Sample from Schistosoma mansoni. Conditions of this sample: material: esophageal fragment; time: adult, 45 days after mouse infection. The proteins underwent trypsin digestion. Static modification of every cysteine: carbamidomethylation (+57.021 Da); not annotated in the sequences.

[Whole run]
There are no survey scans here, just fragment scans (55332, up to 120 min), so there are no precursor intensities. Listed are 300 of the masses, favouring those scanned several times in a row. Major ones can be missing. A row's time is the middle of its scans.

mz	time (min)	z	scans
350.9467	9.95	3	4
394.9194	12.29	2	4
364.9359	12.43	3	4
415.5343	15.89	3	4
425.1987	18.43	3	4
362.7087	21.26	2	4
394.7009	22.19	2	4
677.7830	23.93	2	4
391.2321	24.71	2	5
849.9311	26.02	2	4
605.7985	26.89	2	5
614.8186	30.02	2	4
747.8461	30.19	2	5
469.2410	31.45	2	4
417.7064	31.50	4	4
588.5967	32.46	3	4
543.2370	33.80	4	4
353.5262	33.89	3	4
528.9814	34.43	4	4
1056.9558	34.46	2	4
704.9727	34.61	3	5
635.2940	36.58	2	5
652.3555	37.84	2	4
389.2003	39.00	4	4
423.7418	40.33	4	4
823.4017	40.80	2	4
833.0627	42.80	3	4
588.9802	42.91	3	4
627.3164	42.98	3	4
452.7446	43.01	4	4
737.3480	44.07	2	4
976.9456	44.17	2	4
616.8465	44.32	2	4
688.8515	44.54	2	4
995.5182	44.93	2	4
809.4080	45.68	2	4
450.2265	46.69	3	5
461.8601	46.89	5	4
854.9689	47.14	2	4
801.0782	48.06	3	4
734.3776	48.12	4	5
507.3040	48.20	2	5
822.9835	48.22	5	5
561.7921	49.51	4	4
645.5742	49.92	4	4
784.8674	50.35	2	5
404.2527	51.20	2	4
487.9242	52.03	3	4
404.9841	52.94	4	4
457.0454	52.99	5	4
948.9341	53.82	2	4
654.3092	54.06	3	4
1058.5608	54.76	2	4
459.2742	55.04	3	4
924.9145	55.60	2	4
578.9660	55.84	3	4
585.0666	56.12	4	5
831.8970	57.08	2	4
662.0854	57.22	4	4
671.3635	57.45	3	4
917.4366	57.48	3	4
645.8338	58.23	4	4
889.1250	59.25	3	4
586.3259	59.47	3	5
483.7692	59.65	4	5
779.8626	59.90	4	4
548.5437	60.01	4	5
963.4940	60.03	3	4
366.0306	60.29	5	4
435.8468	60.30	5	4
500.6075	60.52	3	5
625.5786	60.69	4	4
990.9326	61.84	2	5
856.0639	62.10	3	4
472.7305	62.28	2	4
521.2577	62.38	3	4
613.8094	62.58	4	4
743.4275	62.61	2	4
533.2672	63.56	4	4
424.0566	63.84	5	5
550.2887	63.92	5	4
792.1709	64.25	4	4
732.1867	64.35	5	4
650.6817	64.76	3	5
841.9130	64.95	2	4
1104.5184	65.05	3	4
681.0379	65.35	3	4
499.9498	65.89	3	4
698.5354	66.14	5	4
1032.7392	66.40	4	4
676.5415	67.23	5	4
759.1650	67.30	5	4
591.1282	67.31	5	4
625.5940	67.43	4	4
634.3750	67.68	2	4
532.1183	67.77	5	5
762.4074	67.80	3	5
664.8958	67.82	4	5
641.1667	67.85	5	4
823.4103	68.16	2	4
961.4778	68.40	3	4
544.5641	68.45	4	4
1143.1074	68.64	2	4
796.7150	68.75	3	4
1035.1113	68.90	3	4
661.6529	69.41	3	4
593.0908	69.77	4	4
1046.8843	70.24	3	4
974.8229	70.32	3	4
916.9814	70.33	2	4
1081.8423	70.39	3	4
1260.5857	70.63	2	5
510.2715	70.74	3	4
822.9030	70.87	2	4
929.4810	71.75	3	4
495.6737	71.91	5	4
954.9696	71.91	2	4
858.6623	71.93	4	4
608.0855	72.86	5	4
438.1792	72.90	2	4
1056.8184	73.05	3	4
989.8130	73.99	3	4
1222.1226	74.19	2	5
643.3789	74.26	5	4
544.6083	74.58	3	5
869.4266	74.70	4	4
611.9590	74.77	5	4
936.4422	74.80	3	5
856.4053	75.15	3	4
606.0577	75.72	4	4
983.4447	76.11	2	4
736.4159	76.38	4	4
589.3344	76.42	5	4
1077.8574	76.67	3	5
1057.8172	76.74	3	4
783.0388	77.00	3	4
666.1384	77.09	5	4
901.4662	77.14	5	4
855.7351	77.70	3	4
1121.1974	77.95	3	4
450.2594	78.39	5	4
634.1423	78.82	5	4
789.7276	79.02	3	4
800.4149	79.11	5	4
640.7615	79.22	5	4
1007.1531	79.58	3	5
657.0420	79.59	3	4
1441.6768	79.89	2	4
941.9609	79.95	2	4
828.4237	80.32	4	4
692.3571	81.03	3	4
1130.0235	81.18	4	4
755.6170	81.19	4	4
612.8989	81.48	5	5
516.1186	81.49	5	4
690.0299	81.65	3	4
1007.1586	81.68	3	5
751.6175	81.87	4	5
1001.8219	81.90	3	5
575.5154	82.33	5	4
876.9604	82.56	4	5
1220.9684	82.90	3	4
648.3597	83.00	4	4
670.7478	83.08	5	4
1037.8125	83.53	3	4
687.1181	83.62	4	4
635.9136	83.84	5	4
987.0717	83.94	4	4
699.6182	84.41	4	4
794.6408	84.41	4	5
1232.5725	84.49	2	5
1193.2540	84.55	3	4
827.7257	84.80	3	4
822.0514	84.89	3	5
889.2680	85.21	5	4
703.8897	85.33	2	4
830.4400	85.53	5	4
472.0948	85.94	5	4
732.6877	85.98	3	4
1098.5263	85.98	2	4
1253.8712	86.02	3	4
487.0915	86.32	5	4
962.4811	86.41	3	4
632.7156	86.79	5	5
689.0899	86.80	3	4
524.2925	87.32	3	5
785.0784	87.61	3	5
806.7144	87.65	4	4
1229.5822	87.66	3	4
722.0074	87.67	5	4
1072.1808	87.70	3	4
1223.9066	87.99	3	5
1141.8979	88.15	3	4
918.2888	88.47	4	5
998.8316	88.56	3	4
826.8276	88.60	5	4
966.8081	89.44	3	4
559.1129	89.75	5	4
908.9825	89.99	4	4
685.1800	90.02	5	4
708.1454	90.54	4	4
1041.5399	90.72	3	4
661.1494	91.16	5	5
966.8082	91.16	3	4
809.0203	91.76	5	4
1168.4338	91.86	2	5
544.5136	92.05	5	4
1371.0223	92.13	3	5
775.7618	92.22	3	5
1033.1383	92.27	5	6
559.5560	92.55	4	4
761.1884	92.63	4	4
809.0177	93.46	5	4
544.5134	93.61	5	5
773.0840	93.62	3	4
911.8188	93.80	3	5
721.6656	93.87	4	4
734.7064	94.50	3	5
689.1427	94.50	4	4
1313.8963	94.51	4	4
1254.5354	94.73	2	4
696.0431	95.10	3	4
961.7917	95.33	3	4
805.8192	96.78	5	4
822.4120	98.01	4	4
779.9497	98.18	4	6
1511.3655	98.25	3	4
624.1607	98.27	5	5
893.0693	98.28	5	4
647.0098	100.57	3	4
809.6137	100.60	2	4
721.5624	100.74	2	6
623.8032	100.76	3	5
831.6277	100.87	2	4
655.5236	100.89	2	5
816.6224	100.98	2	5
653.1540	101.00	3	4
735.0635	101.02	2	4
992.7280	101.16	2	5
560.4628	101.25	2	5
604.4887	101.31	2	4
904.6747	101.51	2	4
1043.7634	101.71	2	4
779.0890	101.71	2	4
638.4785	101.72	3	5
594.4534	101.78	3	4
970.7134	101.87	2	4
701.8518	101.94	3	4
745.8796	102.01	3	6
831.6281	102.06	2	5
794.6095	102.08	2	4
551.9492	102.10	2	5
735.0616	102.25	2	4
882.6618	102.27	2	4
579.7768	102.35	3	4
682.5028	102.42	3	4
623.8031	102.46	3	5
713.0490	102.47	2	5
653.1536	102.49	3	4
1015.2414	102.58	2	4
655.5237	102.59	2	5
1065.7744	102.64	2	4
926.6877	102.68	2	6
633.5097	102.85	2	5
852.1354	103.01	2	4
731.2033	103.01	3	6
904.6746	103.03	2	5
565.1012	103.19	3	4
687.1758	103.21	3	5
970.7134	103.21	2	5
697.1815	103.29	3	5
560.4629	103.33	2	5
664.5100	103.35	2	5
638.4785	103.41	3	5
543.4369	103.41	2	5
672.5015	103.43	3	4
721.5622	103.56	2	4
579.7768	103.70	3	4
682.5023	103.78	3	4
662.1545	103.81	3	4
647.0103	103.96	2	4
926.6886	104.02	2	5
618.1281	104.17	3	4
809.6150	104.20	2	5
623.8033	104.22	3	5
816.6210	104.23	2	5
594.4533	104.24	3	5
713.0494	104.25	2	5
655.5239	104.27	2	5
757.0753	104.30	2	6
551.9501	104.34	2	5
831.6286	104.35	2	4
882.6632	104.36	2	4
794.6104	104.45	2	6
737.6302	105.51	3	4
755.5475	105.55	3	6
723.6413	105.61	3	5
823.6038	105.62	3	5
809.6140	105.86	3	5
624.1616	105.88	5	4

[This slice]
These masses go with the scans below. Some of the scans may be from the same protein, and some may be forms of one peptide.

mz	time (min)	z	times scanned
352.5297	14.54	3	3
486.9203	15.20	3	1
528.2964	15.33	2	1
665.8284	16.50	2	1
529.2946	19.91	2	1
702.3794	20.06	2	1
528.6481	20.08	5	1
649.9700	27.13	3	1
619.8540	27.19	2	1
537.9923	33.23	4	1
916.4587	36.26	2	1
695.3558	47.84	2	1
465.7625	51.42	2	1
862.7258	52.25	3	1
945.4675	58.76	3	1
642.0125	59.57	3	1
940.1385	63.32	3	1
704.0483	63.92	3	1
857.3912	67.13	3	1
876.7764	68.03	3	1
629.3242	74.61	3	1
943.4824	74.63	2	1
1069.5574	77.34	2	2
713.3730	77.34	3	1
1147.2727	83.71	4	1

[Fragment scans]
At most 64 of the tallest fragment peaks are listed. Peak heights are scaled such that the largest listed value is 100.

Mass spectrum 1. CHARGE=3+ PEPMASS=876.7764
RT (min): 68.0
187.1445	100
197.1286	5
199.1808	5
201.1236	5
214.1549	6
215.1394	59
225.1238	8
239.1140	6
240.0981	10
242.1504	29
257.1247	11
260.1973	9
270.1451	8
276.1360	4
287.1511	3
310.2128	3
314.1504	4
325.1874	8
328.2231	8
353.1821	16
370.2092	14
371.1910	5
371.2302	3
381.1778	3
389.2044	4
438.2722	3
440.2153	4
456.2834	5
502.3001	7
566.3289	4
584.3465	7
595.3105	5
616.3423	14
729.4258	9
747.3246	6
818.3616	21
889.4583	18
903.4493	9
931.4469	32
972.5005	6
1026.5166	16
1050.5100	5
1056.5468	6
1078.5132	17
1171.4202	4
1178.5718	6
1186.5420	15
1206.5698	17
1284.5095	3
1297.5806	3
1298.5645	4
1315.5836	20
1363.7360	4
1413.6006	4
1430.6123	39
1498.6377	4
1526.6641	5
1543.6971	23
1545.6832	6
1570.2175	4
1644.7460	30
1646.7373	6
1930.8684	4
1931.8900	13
Putative peptide: TIIQQLSSLTLDECHCLNNQLK
Certainty: 99%
Annotation: a2 = 187.14, b2 = 215.14, y11 = 1430.61, y13 = 1644.75, internal IQ = 242.15, y12 = 1543.70, y10 = 1315.58, y7 = 889.46, y18-NH3++ = 1078.51, y8 = 1026.52, y9 = 1186.54, y5 = 616.34, internal IQQ = 370.21, y16 = 1931.89, internal QQ = 257.12, y6 = 729.43, y2 = 260.20, b3 = 328.22, y4 = 502.30, b5 = 584.35, internal IQ-CO = 214.15, b2-H2O = 197.13, internal LS = 201.12, b4 = 456.28, y12-NH3 = 1526.66, y11-NH3 = 1413.60, y10-NH3 = 1298.56, internal SSLT = 389.20, b5-H2O = 566.33, b3-H2O = 310.21, y10-H2O = 1297.58, y3-NH3 = 371.23, b4-H2O = 438.27

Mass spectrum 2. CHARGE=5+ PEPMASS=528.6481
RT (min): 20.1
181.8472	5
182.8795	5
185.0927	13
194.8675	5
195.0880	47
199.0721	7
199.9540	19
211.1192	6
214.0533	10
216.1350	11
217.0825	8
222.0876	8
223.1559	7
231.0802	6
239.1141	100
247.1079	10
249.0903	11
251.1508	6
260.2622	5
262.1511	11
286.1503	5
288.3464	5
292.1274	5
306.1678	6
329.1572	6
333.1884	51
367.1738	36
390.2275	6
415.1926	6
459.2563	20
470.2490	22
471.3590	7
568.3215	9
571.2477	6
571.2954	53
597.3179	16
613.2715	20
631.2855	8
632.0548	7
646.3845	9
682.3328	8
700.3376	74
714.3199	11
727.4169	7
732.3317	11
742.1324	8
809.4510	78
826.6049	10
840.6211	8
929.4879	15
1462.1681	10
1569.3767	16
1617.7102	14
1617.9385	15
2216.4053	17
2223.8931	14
Putative peptide: THQYTTPVHGEQTDESKETHASR
Certainty: 90%
Annotation: b2 = 239.11, y6 = 700.34, y5 = 571.30, y3 = 333.19, internal HG = 195.09, b3 = 367.17, y4 = 470.25, b5-H2O = 613.27, y2 = 262.15, b6 = 732.33, b6-H2O = 714.32, internal SK = 216.14, y6-H2O = 682.33, internal TD = 217.08, b5 = 631.29, internal TD-H2O = 199.07, a2 = 211.12, b7++ = 415.19, y5++ = 286.15, internal QY = 292.13

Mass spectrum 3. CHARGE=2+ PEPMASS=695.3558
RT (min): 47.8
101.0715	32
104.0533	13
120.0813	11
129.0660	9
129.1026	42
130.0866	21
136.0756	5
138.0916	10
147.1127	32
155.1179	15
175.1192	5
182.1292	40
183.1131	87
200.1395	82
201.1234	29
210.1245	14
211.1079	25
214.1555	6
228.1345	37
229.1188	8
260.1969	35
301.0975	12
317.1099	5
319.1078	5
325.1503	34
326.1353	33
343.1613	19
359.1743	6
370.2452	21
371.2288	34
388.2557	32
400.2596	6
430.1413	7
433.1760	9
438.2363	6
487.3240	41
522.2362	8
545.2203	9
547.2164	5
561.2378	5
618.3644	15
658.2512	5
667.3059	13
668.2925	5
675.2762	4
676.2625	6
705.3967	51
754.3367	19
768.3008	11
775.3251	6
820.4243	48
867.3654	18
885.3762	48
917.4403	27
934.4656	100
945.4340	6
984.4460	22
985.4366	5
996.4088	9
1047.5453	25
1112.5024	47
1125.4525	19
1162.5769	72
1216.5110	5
Putative peptide: QVDLNDSMVQIK
Certainty: 99%
Annotation: y8 = 934.47, a2 = 200.14, y10 = 1162.58, y6 = 705.40, y7 = 820.42, b8-H2O = 885.38, b10-H2O = 1112.50, y1-H2O = 129.10, y4 = 487.32, b2 = 228.13, y2 = 260.20, b3-H2O = 325.15, y3-NH3 = 371.23, b3-NH3 = 326.14, y3 = 388.26, a1 = 101.07, y1 = 147.11, internal DL-CO = 201.12, y8-NH3 = 917.44, y9 = 1047.55, b2-NH3 = 211.11, b9-H2O = 984.45, y1-NH3 = 130.09, y3-H2O = 370.25, b7-H2O = 754.34, b3 = 343.16, y5 = 618.36, b2-H2O = 210.12, b6-H2O = 667.31, imm. M = 104.05, internal DSMV = 433.18, internal DL = 229.12, b4-H2O = 438.24, internal MVQ = 359.17, b6-NH3 = 668.29, b9-NH3 = 985.44, internal NDS = 317.11

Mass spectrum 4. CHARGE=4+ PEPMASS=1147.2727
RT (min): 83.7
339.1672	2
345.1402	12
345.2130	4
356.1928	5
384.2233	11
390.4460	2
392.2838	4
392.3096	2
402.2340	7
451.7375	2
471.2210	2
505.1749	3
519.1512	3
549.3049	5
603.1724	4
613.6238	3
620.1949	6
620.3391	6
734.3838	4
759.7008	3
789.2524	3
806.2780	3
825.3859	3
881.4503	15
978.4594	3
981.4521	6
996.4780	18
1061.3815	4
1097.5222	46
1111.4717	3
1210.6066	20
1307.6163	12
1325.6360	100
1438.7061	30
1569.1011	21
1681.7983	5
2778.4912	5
Putative peptide: TNECDWSSVFSQIAESHLDSEQNQLNQIDLTDFNAFGTPK
Certainty: 90%
Annotation: y12 = 1325.64, y10 = 1097.52, y13 = 1438.71, y11 = 1210.61, y9 = 996.48, y8 = 881.45, b3 = 345.14, y12-H2O = 1307.62, y4-H2O = 384.22, y4 = 402.23, b5 = 620.19, y6 = 620.34, internal NQL = 356.19, y5 = 549.30, b5-NH3 = 603.17, y7 = 734.38, y3 = 345.21, internal NECD = 519.15, b6-NH3 = 789.25, y9-H2O = 978.46, b6 = 806.28, b4 = 505.17, internal NQID = 471.22

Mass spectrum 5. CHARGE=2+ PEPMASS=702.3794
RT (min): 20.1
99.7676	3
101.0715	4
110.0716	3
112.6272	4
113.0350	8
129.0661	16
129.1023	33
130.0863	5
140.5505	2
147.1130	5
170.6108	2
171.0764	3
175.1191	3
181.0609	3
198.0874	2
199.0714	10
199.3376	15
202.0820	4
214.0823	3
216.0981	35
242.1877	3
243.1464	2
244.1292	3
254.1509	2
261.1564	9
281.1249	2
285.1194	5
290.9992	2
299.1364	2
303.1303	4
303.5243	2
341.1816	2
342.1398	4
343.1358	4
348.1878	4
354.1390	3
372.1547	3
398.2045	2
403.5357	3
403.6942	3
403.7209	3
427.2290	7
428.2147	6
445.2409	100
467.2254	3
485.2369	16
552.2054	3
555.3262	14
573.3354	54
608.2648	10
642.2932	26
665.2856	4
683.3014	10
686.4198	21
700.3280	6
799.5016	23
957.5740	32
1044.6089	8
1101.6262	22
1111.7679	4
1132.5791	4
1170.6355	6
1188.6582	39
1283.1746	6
Putative peptide: TNSGSGTLIKPSNK
Certainty: 99%
Annotation: y4 = 445.24, y5 = 573.34, y12 = 1188.66, b2 = 216.10, y1-H2O = 129.10, y9 = 957.57, y7 = 799.50, y11 = 1101.63, y6 = 686.42, y5-H2O = 555.33, b2-NH3 = 199.07, y2 = 261.16, y10 = 1044.61, y4-H2O = 427.23, y4-NH3 = 428.21, b8-H2O = 700.33, b3-H2O = 285.12, y1-NH3 = 130.09, y1 = 147.11, y3 = 348.19, internal NS = 202.08, b3 = 303.13, b4-H2O = 342.14, y2-NH3 = 244.13, internal IK = 242.19, internal PSN = 299.14, y2-H2O = 243.15, internal PSN-H2O = 281.12, b2-H2O = 198.09

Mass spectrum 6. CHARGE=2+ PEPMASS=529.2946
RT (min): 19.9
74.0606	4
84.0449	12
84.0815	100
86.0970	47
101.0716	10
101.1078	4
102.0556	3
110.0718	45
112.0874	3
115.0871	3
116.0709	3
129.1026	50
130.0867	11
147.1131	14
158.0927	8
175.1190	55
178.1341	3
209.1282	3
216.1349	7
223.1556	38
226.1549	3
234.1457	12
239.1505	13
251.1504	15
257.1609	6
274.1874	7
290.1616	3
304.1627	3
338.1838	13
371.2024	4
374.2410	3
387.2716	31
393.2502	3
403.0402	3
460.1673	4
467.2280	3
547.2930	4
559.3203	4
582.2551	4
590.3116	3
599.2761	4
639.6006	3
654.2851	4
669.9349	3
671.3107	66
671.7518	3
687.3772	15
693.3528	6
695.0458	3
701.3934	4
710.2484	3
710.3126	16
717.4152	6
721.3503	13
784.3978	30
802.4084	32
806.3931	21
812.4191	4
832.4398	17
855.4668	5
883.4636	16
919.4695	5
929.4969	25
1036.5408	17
Putative peptide: VRDQGDIVR
Certainty: 90%
Annotation: b6 = 671.31, y1 = 175.12, imm. L/I = 86.10, y7 = 802.41, y3 = 387.27, b7 = 784.40, b8 = 883.46, y6 = 687.38, b2-NH3 = 239.15, imm. Q-NH3 = 84.04, imm. Q = 101.07, y1-NH3 = 158.09, y2 = 274.19, y2-NH3 = 257.16, a8 = 855.47, b6-NH3 = 654.29, y5 = 559.32, b3 = 371.20, imm. R-NH3 = 112.09

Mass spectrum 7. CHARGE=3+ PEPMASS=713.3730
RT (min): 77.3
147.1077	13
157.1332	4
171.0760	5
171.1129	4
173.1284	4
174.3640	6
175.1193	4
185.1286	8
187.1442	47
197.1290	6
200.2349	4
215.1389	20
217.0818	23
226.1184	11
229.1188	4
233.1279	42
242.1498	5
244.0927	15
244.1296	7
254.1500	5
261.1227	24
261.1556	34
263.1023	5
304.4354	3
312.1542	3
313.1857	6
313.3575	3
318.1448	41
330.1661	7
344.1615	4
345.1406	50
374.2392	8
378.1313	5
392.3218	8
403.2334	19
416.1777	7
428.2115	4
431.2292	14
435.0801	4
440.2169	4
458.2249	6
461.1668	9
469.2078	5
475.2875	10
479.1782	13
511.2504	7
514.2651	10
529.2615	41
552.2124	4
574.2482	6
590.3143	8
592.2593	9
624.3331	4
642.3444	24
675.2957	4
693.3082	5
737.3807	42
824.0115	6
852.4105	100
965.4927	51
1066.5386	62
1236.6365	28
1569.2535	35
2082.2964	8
Putative peptide: TDQIAIPYGITIDFDTLNK
Certainty: 99%
Annotation: y7 = 852.41, y9 = 1066.54, y8 = 965.49, b3 = 345.14, internal IT-CO = 187.14, internal PY-CO = 233.13, y6 = 737.38, internal PYG = 318.14, b5 = 529.26, y2 = 261.16, y11 = 1236.64, b6 = 642.34, internal PY = 261.12, b2 = 217.08, internal IT = 215.14, internal DQ = 244.09, internal IPYG = 431.23, internal DFDT = 479.18, y4 = 475.29, y5 = 590.31, y3 = 374.24, internal IA = 185.13, internal TID = 330.17, b5-H2O = 511.25, y2-NH3 = 244.13, b4 = 458.22, internal IT-H2O = 197.13, internal QIA = 313.19, internal QI = 242.15, internal DF = 263.10, internal DFD = 378.13, b6-H2O = 624.33, internal GI = 171.11, internal DQIA = 428.21, b4-H2O = 440.22, internal IA-CO = 157.13, internal ID = 229.12, internal TID-H2O = 312.15

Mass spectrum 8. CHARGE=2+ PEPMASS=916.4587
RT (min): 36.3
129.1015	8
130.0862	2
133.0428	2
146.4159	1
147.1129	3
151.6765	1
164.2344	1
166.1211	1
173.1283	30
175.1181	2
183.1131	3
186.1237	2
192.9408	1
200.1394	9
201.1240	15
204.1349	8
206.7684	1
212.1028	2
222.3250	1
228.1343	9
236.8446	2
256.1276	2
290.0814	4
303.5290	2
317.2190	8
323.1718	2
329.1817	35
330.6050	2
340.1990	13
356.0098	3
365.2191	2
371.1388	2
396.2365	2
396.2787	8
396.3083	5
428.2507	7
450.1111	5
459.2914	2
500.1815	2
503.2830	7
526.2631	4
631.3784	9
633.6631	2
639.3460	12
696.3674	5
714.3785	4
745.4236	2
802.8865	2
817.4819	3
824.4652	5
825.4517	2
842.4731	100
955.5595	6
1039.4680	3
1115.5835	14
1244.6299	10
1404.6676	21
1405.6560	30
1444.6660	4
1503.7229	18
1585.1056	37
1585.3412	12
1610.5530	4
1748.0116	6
Putative peptide: TVQVCECIPNKGELGK
Certainty: 99%
Annotation: y8 = 842.47, b3 = 329.18, a2 = 173.13, y12 = 1404.67, y13 = 1503.72, b2 = 201.12, y10 = 1115.58, internal PNK = 340.20, internal PNKGEL = 639.35, y11 = 1244.63, internal VQ-CO = 200.14, y6 = 631.38, internal VQ = 228.13, y3 = 317.22, y1-H2O = 129.10, y2 = 204.13, b4 = 428.25, y5 = 503.28, y9 = 955.56, y8-H2O = 824.47, internal CEC = 450.11, internal PNKGE = 526.26, internal CE = 290.08, b2-H2O = 183.11, y1 = 147.11, y8-NH3 = 825.45, y7 = 745.42, internal PN = 212.10, y1-NH3 = 130.09, y2-H2O = 186.12, imm. C(cam) = 133.04

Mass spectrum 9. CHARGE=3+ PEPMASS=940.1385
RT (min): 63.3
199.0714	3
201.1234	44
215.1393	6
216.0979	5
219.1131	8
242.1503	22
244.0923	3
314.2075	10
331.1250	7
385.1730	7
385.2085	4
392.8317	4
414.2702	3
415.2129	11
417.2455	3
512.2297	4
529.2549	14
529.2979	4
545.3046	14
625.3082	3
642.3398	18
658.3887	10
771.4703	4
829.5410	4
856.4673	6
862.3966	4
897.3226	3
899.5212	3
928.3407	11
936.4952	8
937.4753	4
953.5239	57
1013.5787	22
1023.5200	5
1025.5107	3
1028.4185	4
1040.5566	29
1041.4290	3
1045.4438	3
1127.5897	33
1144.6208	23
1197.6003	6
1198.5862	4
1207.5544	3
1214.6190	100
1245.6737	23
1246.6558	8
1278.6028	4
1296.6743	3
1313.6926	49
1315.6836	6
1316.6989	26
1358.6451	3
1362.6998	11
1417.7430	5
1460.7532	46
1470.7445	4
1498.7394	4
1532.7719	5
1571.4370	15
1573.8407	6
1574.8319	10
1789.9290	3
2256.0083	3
Putative peptide: SIIQSDVGNDSELFVSSSPTILNHMK
Certainty: 99%
Annotation: y11 = 1214.62, y8 = 953.52, y12 = 1313.69, y13 = 1460.75, b2 = 201.12, y10 = 1127.59, y9 = 1040.56, internal IQ = 242.15, y5 = 642.34, y4 = 529.25, y3 = 415.21, y14 iso1 = 1574.83, b3 = 314.21, y8-NH3 = 936.50, internal QSD = 331.13, y11-NH3 = 1197.60, y14 = 1573.84, y7 = 856.47, internal TI = 215.14, internal QS = 216.10, y9-NH3 = 1023.52, b5 = 529.30, y4-NH3 = 512.23, b13 = 1358.65, y16 = 1789.93, y5-NH3 = 625.31

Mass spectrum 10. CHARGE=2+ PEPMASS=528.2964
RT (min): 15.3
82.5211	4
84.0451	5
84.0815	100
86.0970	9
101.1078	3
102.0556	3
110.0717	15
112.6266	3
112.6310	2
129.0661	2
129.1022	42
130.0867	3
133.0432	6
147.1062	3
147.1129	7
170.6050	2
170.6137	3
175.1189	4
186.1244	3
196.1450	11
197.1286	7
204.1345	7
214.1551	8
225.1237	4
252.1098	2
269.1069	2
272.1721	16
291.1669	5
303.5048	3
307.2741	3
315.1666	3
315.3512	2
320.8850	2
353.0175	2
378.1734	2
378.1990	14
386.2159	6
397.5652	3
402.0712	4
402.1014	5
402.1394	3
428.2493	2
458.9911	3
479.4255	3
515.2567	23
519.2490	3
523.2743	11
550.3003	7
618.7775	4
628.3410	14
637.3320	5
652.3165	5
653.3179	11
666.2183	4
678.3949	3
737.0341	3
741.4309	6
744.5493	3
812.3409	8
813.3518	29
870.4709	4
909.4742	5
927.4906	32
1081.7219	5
Putative peptide: KGEIIHSSGK
Certainty: 99%
Annotation: imm. K-NH3 = 84.08, y1-H2O = 129.10, y9 = 927.49, y5 = 515.26, imm. H = 110.07, y6 = 628.34, y4 = 378.20, imm. L/I = 86.10, y2 = 204.13, y1 = 147.11, y7 = 741.43, y3 = 291.17, b9 = 909.47, imm. E-H2O = 84.05, y8 = 870.47, y1-NH3 = 130.09, imm. E = 102.06, a1 = 101.11, b3 = 315.17, b6 = 678.39, b2 = 186.12, b4 = 428.25

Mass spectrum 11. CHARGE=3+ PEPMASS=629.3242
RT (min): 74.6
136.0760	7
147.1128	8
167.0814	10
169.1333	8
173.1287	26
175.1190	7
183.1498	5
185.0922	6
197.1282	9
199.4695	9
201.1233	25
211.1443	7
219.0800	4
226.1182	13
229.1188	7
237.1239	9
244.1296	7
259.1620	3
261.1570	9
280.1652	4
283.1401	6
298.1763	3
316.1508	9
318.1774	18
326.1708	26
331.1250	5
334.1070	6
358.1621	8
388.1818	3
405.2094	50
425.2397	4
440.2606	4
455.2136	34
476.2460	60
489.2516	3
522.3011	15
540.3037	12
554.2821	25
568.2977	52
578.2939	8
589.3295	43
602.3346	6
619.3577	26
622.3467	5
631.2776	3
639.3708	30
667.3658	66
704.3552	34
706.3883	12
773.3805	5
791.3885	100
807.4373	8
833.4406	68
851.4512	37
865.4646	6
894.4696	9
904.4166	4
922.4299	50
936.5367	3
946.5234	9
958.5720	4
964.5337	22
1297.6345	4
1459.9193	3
Putative peptide: VPLDELPSLMSDIASGNK
Certainty: 99%
Annotation: y8 = 791.39, b8-H2O = 833.44, b6 = 667.37, y5 = 476.25, internal PLDEL = 568.30, y4 = 405.21, y9 = 922.43, y6 = 589.33, b8 = 851.45, y7 = 704.36, internal PLDE = 455.21, a6 = 639.37, internal SL-CO = 173.13, internal PLD = 326.17, internal SL = 201.12, b5 = 554.28, b9 = 964.53, y3 = 318.18, internal PS-H2O = 167.08, y2 = 261.16, internal SDI = 316.15, b2 = 197.13, b9-H2O = 946.52, internal LDE = 358.16, a2 = 169.13, y1 = 147.11, internal LD = 229.12, y2-NH3 = 244.13, internal PL = 211.14, internal PS = 185.09, internal MSD = 334.11, internal PL-CO = 183.15, y8-H2O = 773.38, internal LPS-H2O = 280.17, internal MS = 219.08, y9-H2O = 904.42, b12 = 1297.63, b4 = 425.24, internal LPS = 298.18, a9 = 936.54, y4-NH3 = 388.18, internal PSLMSD = 631.28

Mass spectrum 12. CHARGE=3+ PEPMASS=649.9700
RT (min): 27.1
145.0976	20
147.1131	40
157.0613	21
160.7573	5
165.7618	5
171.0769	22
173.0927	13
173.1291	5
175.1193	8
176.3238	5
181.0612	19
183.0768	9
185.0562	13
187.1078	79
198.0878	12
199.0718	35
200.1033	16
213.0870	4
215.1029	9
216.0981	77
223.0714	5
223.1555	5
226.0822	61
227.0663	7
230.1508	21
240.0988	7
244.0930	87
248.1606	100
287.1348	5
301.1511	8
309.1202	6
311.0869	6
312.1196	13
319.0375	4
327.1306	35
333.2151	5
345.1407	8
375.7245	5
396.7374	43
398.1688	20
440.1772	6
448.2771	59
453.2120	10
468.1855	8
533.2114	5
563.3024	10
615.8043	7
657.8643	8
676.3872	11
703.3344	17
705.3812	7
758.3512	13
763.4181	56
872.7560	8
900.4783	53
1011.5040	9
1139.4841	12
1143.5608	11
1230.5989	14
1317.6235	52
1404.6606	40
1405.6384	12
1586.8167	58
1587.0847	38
Putative peptide: NETAQSSSNEHSLDSITK
Certainty: 99%
Annotation: y2 = 248.16, b2 = 244.09, a2 = 216.10, b2-H2O = 226.08, y4 = 448.28, y7 = 763.42, y8 = 900.48, y12 = 1317.62, y1 = 147.11, y13 = 1404.66, b3-H2O = 327.13, y2-H2O = 230.15, internal TA-CO = 145.10, b4-H2O = 398.17, internal AQ = 200.10, y11 = 1230.60, y14-NH3++ = 758.35, internal TA = 173.09, y6 = 676.39, y10 = 1143.56, y5 = 563.30, internal HSLD = 453.21, y9-H2O = 1011.50, internal SNEH = 468.19, b3 = 345.14, internal TAQ = 301.15, b2-NH3 = 227.07, y11++ = 615.80, internal AQS = 287.13

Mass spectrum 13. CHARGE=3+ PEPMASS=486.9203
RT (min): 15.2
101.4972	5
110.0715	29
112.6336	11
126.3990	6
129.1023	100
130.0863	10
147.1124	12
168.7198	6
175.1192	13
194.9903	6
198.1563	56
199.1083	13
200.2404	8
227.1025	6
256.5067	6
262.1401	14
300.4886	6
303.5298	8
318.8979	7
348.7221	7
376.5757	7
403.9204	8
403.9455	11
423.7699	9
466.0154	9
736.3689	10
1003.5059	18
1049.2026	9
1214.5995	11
Putative peptide: KTPENEKQEIDK
Certainty: 90%
Annotation: y1-H2O = 129.10, y8 = 1003.51, y2 = 262.14, y1 = 147.11, y1-NH3 = 130.09

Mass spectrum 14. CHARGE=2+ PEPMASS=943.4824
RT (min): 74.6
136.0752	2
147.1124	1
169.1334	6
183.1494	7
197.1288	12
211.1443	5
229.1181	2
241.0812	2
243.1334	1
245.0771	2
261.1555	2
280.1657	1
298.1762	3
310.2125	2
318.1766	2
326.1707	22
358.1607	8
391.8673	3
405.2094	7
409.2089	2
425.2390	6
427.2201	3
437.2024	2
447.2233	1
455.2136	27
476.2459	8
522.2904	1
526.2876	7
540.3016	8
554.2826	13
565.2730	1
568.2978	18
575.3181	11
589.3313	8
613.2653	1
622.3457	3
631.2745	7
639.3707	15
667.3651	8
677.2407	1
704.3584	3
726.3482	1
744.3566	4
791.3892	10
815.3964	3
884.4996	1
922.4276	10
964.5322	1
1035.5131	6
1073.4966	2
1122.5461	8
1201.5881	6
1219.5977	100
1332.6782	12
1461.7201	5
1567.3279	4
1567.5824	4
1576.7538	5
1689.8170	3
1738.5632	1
The same neutral mass as scan 11, at another charge and at about the same time. Shared peaks include scan 11's y2, y3, y4, y5, y6, y7, y8 and y9.
Putative peptide: VPLDELPSLMSDIASGNK
Certainty: 99%
Annotation: y12 = 1219.60, internal PLDE = 455.21, internal PLD = 326.17, internal PLDEL = 568.30, a6 = 639.37, b5 = 554.28, y13 = 1332.68, b2 = 197.13, y8 = 791.39, y9 = 922.43, y6 = 589.33, y11 = 1122.55, b6 = 667.37, y5 = 476.25, internal LDE = 358.16, y4 = 405.21, a5 = 526.29, internal PSLMSD = 631.27, internal PL-CO = 183.15, b4 = 425.24, y12-H2O = 1201.59, a2 = 169.13, y10 = 1035.51, y15 = 1576.75, internal PL = 211.14, y14 = 1461.72, internal ELPS = 427.22, internal LPS = 298.18, y7 = 704.36, internal DE = 245.08, internal LD = 229.12, b3 = 310.21, y2 = 261.16, y3 = 318.18, internal LPS-H2O = 280.17, b9 = 964.53, internal EL = 243.13, y1 = 147.11

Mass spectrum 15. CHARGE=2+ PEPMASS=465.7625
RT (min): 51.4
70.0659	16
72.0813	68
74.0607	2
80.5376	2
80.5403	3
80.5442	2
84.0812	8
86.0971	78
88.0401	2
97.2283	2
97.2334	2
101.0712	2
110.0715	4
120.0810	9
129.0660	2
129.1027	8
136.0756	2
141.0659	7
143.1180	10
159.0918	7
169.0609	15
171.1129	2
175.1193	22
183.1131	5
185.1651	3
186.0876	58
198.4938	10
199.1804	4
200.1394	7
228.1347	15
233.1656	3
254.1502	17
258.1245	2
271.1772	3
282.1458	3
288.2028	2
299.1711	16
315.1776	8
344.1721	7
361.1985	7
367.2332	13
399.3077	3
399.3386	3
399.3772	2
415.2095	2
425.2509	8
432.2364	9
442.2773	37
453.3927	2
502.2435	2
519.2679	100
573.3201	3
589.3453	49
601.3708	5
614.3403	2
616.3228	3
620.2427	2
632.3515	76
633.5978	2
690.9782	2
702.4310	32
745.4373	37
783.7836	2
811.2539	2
Putative peptide: ANLLSAWR
Certainty: 99%
Annotation: y4 = 519.27, imm. L/I = 86.10, y5 = 632.35, b2 = 186.09, y6 = 745.44, y1 = 175.12, b3 = 299.17, b2-NH3 = 169.06, y3 = 432.24, y2 = 361.20, y2-NH3 = 344.17, imm. W = 159.09, a3 = 271.18, b3-NH3 = 282.15, y5-H2O = 614.34, y4-NH3 = 502.24, y3-NH3 = 415.21, internal AW = 258.12
Likely interfering peptide: AGVIFPGIR [z=2] - b2 = 129.07, b3 = 228.13, y2 = 288.20, y4 = 442.28, y5 = 589.35, y6 = 702.43

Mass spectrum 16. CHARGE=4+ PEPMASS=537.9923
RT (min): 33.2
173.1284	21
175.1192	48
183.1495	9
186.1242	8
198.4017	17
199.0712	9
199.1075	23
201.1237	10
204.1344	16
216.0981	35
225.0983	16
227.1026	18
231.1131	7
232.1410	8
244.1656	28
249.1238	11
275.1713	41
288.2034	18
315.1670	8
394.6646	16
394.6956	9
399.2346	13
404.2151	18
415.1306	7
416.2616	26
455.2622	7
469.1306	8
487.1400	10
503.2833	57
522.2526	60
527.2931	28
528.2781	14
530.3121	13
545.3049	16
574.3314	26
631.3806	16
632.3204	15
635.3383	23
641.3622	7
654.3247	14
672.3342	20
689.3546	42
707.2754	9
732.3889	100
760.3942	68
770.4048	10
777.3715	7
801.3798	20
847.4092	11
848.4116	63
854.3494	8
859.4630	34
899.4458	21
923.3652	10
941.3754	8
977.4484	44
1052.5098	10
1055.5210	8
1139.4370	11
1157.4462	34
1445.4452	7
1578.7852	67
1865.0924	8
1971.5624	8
Putative peptide: SHTEHDFSSEYPPLSSNSK
Certainty: 90%
Annotation: y7 = 732.39, y5 = 522.25, b10 = 1157.45, y6 = 635.34, b2 = 225.10, b10-H2O = 1139.44, b8-H2O = 923.37, b6 = 707.28, b7 = 854.35, b8 = 941.38
Likely interfering peptide: TNVADALQSR [z=2] - y1 = 175.12, b2 = 216.10, b3 = 315.17, y5 = 574.33, y6 = 689.35, y7 = 760.39, y8 = 859.46

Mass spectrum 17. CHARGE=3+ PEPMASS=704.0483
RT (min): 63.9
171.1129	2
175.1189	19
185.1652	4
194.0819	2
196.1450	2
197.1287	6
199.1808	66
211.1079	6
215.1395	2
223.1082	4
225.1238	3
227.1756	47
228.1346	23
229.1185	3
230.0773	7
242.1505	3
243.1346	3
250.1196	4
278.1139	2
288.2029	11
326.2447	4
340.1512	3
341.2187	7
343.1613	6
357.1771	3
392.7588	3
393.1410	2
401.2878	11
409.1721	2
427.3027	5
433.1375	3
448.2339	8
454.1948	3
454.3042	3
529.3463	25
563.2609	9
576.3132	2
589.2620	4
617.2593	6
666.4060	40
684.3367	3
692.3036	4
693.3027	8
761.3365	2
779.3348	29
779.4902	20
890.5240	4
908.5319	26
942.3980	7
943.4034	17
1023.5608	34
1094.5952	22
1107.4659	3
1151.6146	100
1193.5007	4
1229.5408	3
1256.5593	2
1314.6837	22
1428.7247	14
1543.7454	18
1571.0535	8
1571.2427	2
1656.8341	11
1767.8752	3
Putative peptide: IIVQLDNYGADELHQIIR
Certainty: 99%
Annotation: y10 = 1151.61, a2 = 199.18, b2 = 227.18, y5 = 666.41, y8 = 1023.56, y7 = 908.53, y4 = 529.35, internal VQ = 228.13, y11 = 1314.68, y9 = 1094.60, y6 = 779.49, y1 = 175.12, y13 = 1543.75, y12 = 1428.72, y14 = 1656.83, y3 = 401.29, y2 = 288.20, internal DN = 230.08, internal IVQ = 341.22, internal LDN = 343.16, y7-H2O = 890.52, b3 = 326.24, internal NY-CO = 250.12, internal QL = 242.15, internal QLD = 357.18, internal EL = 243.13, b4 = 454.30, internal LD = 229.12, y15-NH3 = 1767.88, internal EL-H2O = 225.12, y10++ = 576.31, internal EL-CO = 215.14, internal NY = 278.11, internal DNY = 393.14
Likely interfering peptide: LGFGPTEITSYYSEDCIR [z=3] - b2 = 171.11, y3 = 448.23, y4 = 563.26, y5 = 692.30, y6 = 779.33, y7 = 942.40

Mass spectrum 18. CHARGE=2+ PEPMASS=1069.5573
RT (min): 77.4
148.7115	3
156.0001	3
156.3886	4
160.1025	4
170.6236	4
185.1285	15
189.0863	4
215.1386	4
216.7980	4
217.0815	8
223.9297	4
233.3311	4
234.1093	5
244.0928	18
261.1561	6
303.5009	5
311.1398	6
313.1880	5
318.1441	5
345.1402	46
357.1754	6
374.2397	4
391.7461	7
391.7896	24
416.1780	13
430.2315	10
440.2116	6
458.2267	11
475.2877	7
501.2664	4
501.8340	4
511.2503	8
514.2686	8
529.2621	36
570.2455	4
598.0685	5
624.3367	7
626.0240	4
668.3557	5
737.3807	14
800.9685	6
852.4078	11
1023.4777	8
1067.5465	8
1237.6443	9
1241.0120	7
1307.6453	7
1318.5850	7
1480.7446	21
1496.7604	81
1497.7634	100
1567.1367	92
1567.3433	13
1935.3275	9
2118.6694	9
The same neutral mass as scan 7, at another charge and at about the same time. Recurring here: that scan's b3, b4, b5, y2, y3, y4, y6 and y7.
Putative peptide: TDQIAIPYGITIDFDTLNK
Certainty: 99%
Annotation: y13 iso1 = 1497.76, y13 = 1496.76, b3 = 345.14, b5 = 529.26, y6 = 737.38, b4 = 458.23, y7 = 852.41, a4 = 430.23, b2 = 217.08, b5-H2O = 511.25, y4 = 475.29, b6-H2O = 624.34, internal DQI = 357.18, b4-H2O = 440.21, y2 = 261.16, internal QIA = 313.19, internal PYG = 318.14, a5 = 501.27, y3 = 374.24, a2 = 189.09

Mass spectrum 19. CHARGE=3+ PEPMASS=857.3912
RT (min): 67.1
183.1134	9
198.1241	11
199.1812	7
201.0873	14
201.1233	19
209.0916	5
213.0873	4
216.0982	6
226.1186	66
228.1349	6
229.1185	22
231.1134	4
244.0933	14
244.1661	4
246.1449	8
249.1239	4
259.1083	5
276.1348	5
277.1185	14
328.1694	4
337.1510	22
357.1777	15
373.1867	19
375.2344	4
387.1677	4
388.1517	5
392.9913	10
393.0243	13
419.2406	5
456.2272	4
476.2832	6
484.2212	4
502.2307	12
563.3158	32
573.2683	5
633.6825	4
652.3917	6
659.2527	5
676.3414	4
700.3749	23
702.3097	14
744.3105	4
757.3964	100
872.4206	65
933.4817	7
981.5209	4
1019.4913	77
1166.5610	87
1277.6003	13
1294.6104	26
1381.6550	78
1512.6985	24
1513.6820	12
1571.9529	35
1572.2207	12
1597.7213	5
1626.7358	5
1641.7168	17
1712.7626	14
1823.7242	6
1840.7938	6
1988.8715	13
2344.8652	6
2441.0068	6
Putative peptide: LDQPQFEAEMSQFFDGHSTTVR
Certainty: 99%
Annotation: y7 = 757.40, y10 = 1166.56, y12 = 1381.66, y9 = 1019.49, internal QP = 226.12, y8 = 872.42, y5 = 563.32, y11 = 1294.61, y13 = 1512.70, y6 = 700.37, b2 = 229.12, internal PQF = 373.19, a2 = 201.12, y14 = 1641.72, b3 = 357.18, y15 = 1712.76, internal DQ = 244.09, internal FE = 277.12, internal PQFEAE = 702.31, internal EA = 201.09, y17 = 1988.87, y11-NH3 = 1277.60, internal PQFE = 502.23, internal QP-CO = 198.12, y4 = 476.28, internal SQ = 216.10, internal FE-H2O = 259.11, internal PQFEA = 573.27, internal QF = 276.13, internal FE-CO = 249.12, y3 = 375.23

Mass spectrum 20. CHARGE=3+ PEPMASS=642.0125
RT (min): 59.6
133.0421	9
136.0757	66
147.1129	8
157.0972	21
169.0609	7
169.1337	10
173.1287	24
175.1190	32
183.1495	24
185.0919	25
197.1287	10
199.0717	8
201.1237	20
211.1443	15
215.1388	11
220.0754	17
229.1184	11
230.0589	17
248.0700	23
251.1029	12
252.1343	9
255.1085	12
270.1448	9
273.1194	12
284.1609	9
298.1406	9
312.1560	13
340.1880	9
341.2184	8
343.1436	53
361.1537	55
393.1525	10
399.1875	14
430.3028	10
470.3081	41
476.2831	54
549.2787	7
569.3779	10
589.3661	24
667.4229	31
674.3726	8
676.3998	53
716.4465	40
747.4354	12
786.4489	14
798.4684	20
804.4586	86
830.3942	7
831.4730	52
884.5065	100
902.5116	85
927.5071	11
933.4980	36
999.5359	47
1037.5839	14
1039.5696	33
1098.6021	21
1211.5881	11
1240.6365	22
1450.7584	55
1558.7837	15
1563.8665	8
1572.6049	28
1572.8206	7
Putative peptide: CSLLPLSNHADFVPVVR
Certainty: 90%
Annotation: y8-H2O = 884.51, y8 = 902.51, b3 = 361.15, b3-H2O = 343.14, y7 = 831.47, y4 = 470.31, y6 = 716.45, y9 = 1039.57, y1 = 175.12, internal LP-CO = 183.15, internal SL-CO = 173.13, b2 = 248.07, y11 = 1240.64, internal SL = 201.12, a2 = 220.08, b2-H2O = 230.06, internal LP = 211.14, internal VP-CO = 169.13, internal VP = 197.13, y5 = 569.38, a1 = 133.04, y14 = 1563.87, internal PLSNH = 549.28
Likely interfering peptide: ANSLSLEDYEGASLSTLR [z=3] - b3 = 273.12, y4 = 476.28, y5 = 589.37, y6 = 676.40, y7 = 747.44, y8 = 804.46, b8 = 830.39, y9 = 933.50, y11 = 1211.59

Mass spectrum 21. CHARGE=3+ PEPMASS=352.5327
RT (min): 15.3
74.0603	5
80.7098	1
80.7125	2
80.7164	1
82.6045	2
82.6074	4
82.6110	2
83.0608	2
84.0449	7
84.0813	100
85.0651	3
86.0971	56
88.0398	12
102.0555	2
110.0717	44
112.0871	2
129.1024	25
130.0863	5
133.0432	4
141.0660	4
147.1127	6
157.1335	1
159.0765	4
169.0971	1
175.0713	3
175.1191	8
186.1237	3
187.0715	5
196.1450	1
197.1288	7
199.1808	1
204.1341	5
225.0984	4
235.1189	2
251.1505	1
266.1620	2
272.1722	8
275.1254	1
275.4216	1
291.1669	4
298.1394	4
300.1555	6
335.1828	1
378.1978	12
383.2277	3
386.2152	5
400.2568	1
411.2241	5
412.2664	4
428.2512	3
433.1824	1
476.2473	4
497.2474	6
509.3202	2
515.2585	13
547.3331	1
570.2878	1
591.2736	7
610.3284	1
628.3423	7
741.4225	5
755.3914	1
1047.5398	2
The same neutral mass as scan 10, in a different charge state and at about the same time. Recurring here: that scan's b4, y1, y2, y3, y4, y5, y6 and y7.
Putative peptide: KGEIIHSSGK
Certainty: 99%
Annotation: imm. K-NH3 = 84.08, imm. L/I = 86.10, imm. H = 110.07, y1-H2O = 129.10, y5 = 515.26, y4 = 378.20, imm. E-H2O = 84.04, y6 = 628.34, internal GEI = 300.16, y5-H2O = 497.25, y1 = 147.11, y1-NH3 = 130.09, b4-NH3 = 411.22, y7 = 741.42, internal GE = 187.07, y2 = 204.13, y1++ = 74.06, internal GE-CO = 159.08, y3 = 291.17, internal HS = 225.10, b3-NH3 = 298.14, b4 = 428.25, b2 = 186.12, internal SS = 175.07, imm. E = 102.06, a4 = 400.26, internal IH = 251.15, b2-NH3 = 169.10, y6-H2O = 610.33

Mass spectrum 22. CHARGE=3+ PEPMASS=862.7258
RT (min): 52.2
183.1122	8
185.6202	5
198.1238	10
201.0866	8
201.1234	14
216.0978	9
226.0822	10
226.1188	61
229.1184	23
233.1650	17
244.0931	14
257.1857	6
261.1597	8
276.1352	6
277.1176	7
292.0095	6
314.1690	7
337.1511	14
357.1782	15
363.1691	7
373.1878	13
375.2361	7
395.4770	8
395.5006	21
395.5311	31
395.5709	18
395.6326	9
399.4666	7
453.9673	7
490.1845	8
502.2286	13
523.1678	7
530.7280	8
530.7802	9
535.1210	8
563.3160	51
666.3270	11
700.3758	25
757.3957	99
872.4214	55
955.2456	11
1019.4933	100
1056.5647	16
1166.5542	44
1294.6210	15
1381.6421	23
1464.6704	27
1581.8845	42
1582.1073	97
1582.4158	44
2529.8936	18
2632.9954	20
Compared with scan 19, the neutral mass is about 16.00 Da heavier. Shared peaks include scan 19's y5, y6, y7, y8, y9, y10, y11 and y12.
Putative peptide: LDQPQFEAEM[Oxidation]SQFFDGHSTTVR
Certainty: 99%
Annotation: y9 = 1019.49, y7 = 757.40, internal QP = 226.12, y8 = 872.42, y5 = 563.32, y10 = 1166.55, y6 = 700.38, y12 = 1381.64, b2 = 229.12, y11 = 1294.62, b3 = 357.18, internal DQ = 244.09, a2 = 201.12, internal PQF = 373.19, internal PQFE = 502.23, internal QP-CO = 198.12, internal SQ = 216.10, internal EA = 201.09, y3 = 375.24, internal SQF = 363.17, internal FE = 277.12, internal QF = 276.14

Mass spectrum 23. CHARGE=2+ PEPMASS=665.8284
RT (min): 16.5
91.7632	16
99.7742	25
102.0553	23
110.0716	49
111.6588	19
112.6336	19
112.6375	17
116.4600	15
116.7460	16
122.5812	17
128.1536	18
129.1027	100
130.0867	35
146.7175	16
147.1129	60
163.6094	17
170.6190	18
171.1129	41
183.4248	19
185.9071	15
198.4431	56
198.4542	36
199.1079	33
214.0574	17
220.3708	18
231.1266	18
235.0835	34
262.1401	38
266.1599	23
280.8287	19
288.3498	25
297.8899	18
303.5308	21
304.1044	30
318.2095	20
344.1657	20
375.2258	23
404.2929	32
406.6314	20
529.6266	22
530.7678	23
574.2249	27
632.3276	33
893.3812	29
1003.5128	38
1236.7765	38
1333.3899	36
Relative to scan 13, this peptide measures about 128.10 Da lighter. Recurring here: scan 13's y1, y2 and y8.
Putative peptide: TPENEKQEIDK
Certainty: 99%
Annotation: y1-H2O = 129.10, y1 = 147.11, a2 = 171.11, y8 = 1003.51, y2 = 262.14, y1-NH3 = 130.09, y5 = 632.33, b2 = 199.11, imm. E = 102.06, y3 = 375.23

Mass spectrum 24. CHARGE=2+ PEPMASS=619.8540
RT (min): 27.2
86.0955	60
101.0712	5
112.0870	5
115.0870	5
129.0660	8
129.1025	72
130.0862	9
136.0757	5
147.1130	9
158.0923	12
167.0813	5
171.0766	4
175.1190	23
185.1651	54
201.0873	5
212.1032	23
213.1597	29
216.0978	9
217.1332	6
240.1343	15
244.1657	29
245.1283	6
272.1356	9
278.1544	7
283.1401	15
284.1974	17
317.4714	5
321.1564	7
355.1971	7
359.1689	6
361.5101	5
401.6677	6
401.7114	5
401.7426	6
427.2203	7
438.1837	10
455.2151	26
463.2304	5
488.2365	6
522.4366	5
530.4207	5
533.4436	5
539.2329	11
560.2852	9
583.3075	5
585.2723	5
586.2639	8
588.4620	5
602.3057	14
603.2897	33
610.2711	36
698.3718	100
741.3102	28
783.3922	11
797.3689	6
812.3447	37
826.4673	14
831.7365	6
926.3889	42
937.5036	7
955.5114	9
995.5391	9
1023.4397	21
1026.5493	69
Putative peptide: LVAEKPLDEPK
Certainty: 99%
Annotation: y6 = 698.37, y1-H2O = 129.10, y9 = 1026.55, imm. L/I = 86.10, a2 = 185.17, b2 = 213.16, y2 = 244.17, internal PLDE = 455.22, b3 = 284.20, y7 = 826.47, y8 = 955.51, y1-NH3 = 130.09, b9 = 995.54, y1 = 147.11, y3-H2O = 355.20, y8-H2O = 937.50, y4 = 488.24, y5-H2O = 583.31, internal AE = 201.09
Likely interfering peptide: TNPNAMATCMK [z=2] - b2 = 216.10, y2 = 278.15, y3 = 438.18, y4 = 539.23, y5 = 610.27, y6 = 741.31, y7 = 812.34, y8 = 926.39, y9 = 1023.44

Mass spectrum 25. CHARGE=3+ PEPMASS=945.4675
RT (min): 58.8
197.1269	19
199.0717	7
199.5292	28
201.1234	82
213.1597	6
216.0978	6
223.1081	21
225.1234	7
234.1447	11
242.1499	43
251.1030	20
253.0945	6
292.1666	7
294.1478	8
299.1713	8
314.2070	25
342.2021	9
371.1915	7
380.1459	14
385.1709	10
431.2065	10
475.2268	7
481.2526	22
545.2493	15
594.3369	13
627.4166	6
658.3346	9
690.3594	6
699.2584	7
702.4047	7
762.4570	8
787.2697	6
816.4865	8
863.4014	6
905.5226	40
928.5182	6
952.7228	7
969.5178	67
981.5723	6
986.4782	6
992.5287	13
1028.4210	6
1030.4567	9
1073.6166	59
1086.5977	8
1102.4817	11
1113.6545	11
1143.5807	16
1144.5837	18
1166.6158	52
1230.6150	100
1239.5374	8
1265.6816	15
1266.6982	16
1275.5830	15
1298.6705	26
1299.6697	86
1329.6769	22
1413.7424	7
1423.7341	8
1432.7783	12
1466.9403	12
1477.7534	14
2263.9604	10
Against scan 9, the neutral mass is about 15.99 Da heavier. Shared peaks include that scan's b2 and b3. Moved by the same mass: scan 9's y3 to 431.21, y4 to 545.25, y5 to 658.33, y8 to 969.52, y10 to 1143.58.
Putative peptide: SIIQSDVGNDSELFVSSSPTILNHM[Oxidation]K
Certainty: 90%
Annotation: y11 = 1230.62, b2 = 201.12, y8 = 969.52, y11-CH4SO = 1166.62, y8-CH4SO = 905.52, b3 = 314.21, y4-CH4SO = 481.25, y12 = 1329.68, y10 iso1 = 1144.58, y10 = 1143.58, y12-CH4SO = 1265.68, y4 = 545.25, y5-CH4SO = 594.34, y3 = 431.21, y5 = 658.33, y2 = 294.15

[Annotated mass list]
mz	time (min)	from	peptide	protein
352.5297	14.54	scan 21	KGEIIHSSGK	Glycine--tRNA ligase (A0A3Q0KEV1)
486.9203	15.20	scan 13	KTPENEKQEIDK	Glycine--tRNA ligase (A0A3Q0KEV1)
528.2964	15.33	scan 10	KGEIIHSSGK	Glycine--tRNA ligase (A0A3Q0KEV1)
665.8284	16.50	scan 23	TPENEKQEIDK	Glycine--tRNA ligase (A0A3Q0KEV1)
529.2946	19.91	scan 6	VRDQGDIVR	Glycine--tRNA ligase (A0A3Q0KEV1)
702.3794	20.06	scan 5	TNSGSGTLIKPSNK	Glycine--tRNA ligase (A0A3Q0KEV1)
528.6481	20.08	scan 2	THQYTTPVHGEQTDESKETHASR	Glycine--tRNA ligase (A0A3Q0KEV1)
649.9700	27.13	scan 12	NETAQSSSNEHSLDSITK	Glycine--tRNA ligase (A0A3Q0KEV1)
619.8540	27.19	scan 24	LVAEKPLDEPK	Glycine--tRNA ligase (A0A3Q0KEV1)
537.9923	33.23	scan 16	SHTEHDFSSEYPPLSSNSK	Glycine--tRNA ligase (A0A3Q0KEV1)
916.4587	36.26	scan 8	TVQVCECIPNKGELGK	Glycine--tRNA ligase (A0A3Q0KEV1)
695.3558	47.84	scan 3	QVDLNDSMVQIK	Glycine--tRNA ligase (A0A3Q0KEV1)
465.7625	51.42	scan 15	ANLLSAWR	Glycine--tRNA ligase (A0A3Q0KEV1)
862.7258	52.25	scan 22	LDQPQFEAEM[Oxidation]SQFFDGHSTTVR	Glycine--tRNA ligase (A0A3Q0KEV1)
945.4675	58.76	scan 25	SIIQSDVGNDSELFVSSSPTILNHM[Oxidation]K	Glycine--tRNA ligase (A0A3Q0KEV1)
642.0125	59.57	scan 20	CSLLPLSNHADFVPVVR	Glycine--tRNA ligase (A0A3Q0KEV1)
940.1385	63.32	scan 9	SIIQSDVGNDSELFVSSSPTILNHMK	Glycine--tRNA ligase (A0A3Q0KEV1)
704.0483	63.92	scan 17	IIVQLDNYGADELHQIIR	Glycine--tRNA ligase (A0A3Q0KEV1)
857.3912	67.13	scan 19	LDQPQFEAEMSQFFDGHSTTVR	Glycine--tRNA ligase (A0A3Q0KEV1)
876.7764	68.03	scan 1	TIIQQLSSLTLDECHCLNNQLK	Glycine--tRNA ligase (A0A3Q0KEV1)
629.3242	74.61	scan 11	VPLDELPSLMSDIASGNK	Glycine--tRNA ligase (A0A3Q0KEV1)
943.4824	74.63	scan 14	VPLDELPSLMSDIASGNK	Glycine--tRNA ligase (A0A3Q0KEV1)
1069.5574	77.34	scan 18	TDQIAIPYGITIDFDTLNK	Glycine--tRNA ligase (A0A3Q0KEV1)
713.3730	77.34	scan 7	TDQIAIPYGITIDFDTLNK	Glycine--tRNA ligase (A0A3Q0KEV1)
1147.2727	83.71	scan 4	TNECDWSSVFSQIAESHLDSEQNQLNQIDLTDFNAFGTPK	Glycine--tRNA ligase (A0A3Q0KEV1)

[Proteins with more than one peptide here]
- Scans 1, 2, 3, 4, 5, 6, 7, 8, 9, 10, 11, 12, 13, 14, 15, 16, 17, 18, 19, 20, 21, 22, 23, 24 and 25: 20 peptides of Glycine--tRNA ligase (A0A3Q0KEV1). These scans cover residues 14-22, 102-109, 173-202, 423-449, 457-478, 491-502, 559-575, 604-622, 640-657, 678-695, 716-738, 849-867, 946-967, 1011-1020, 1047-1086, 1126-1139 and 1162-1187 of its 1278 residues.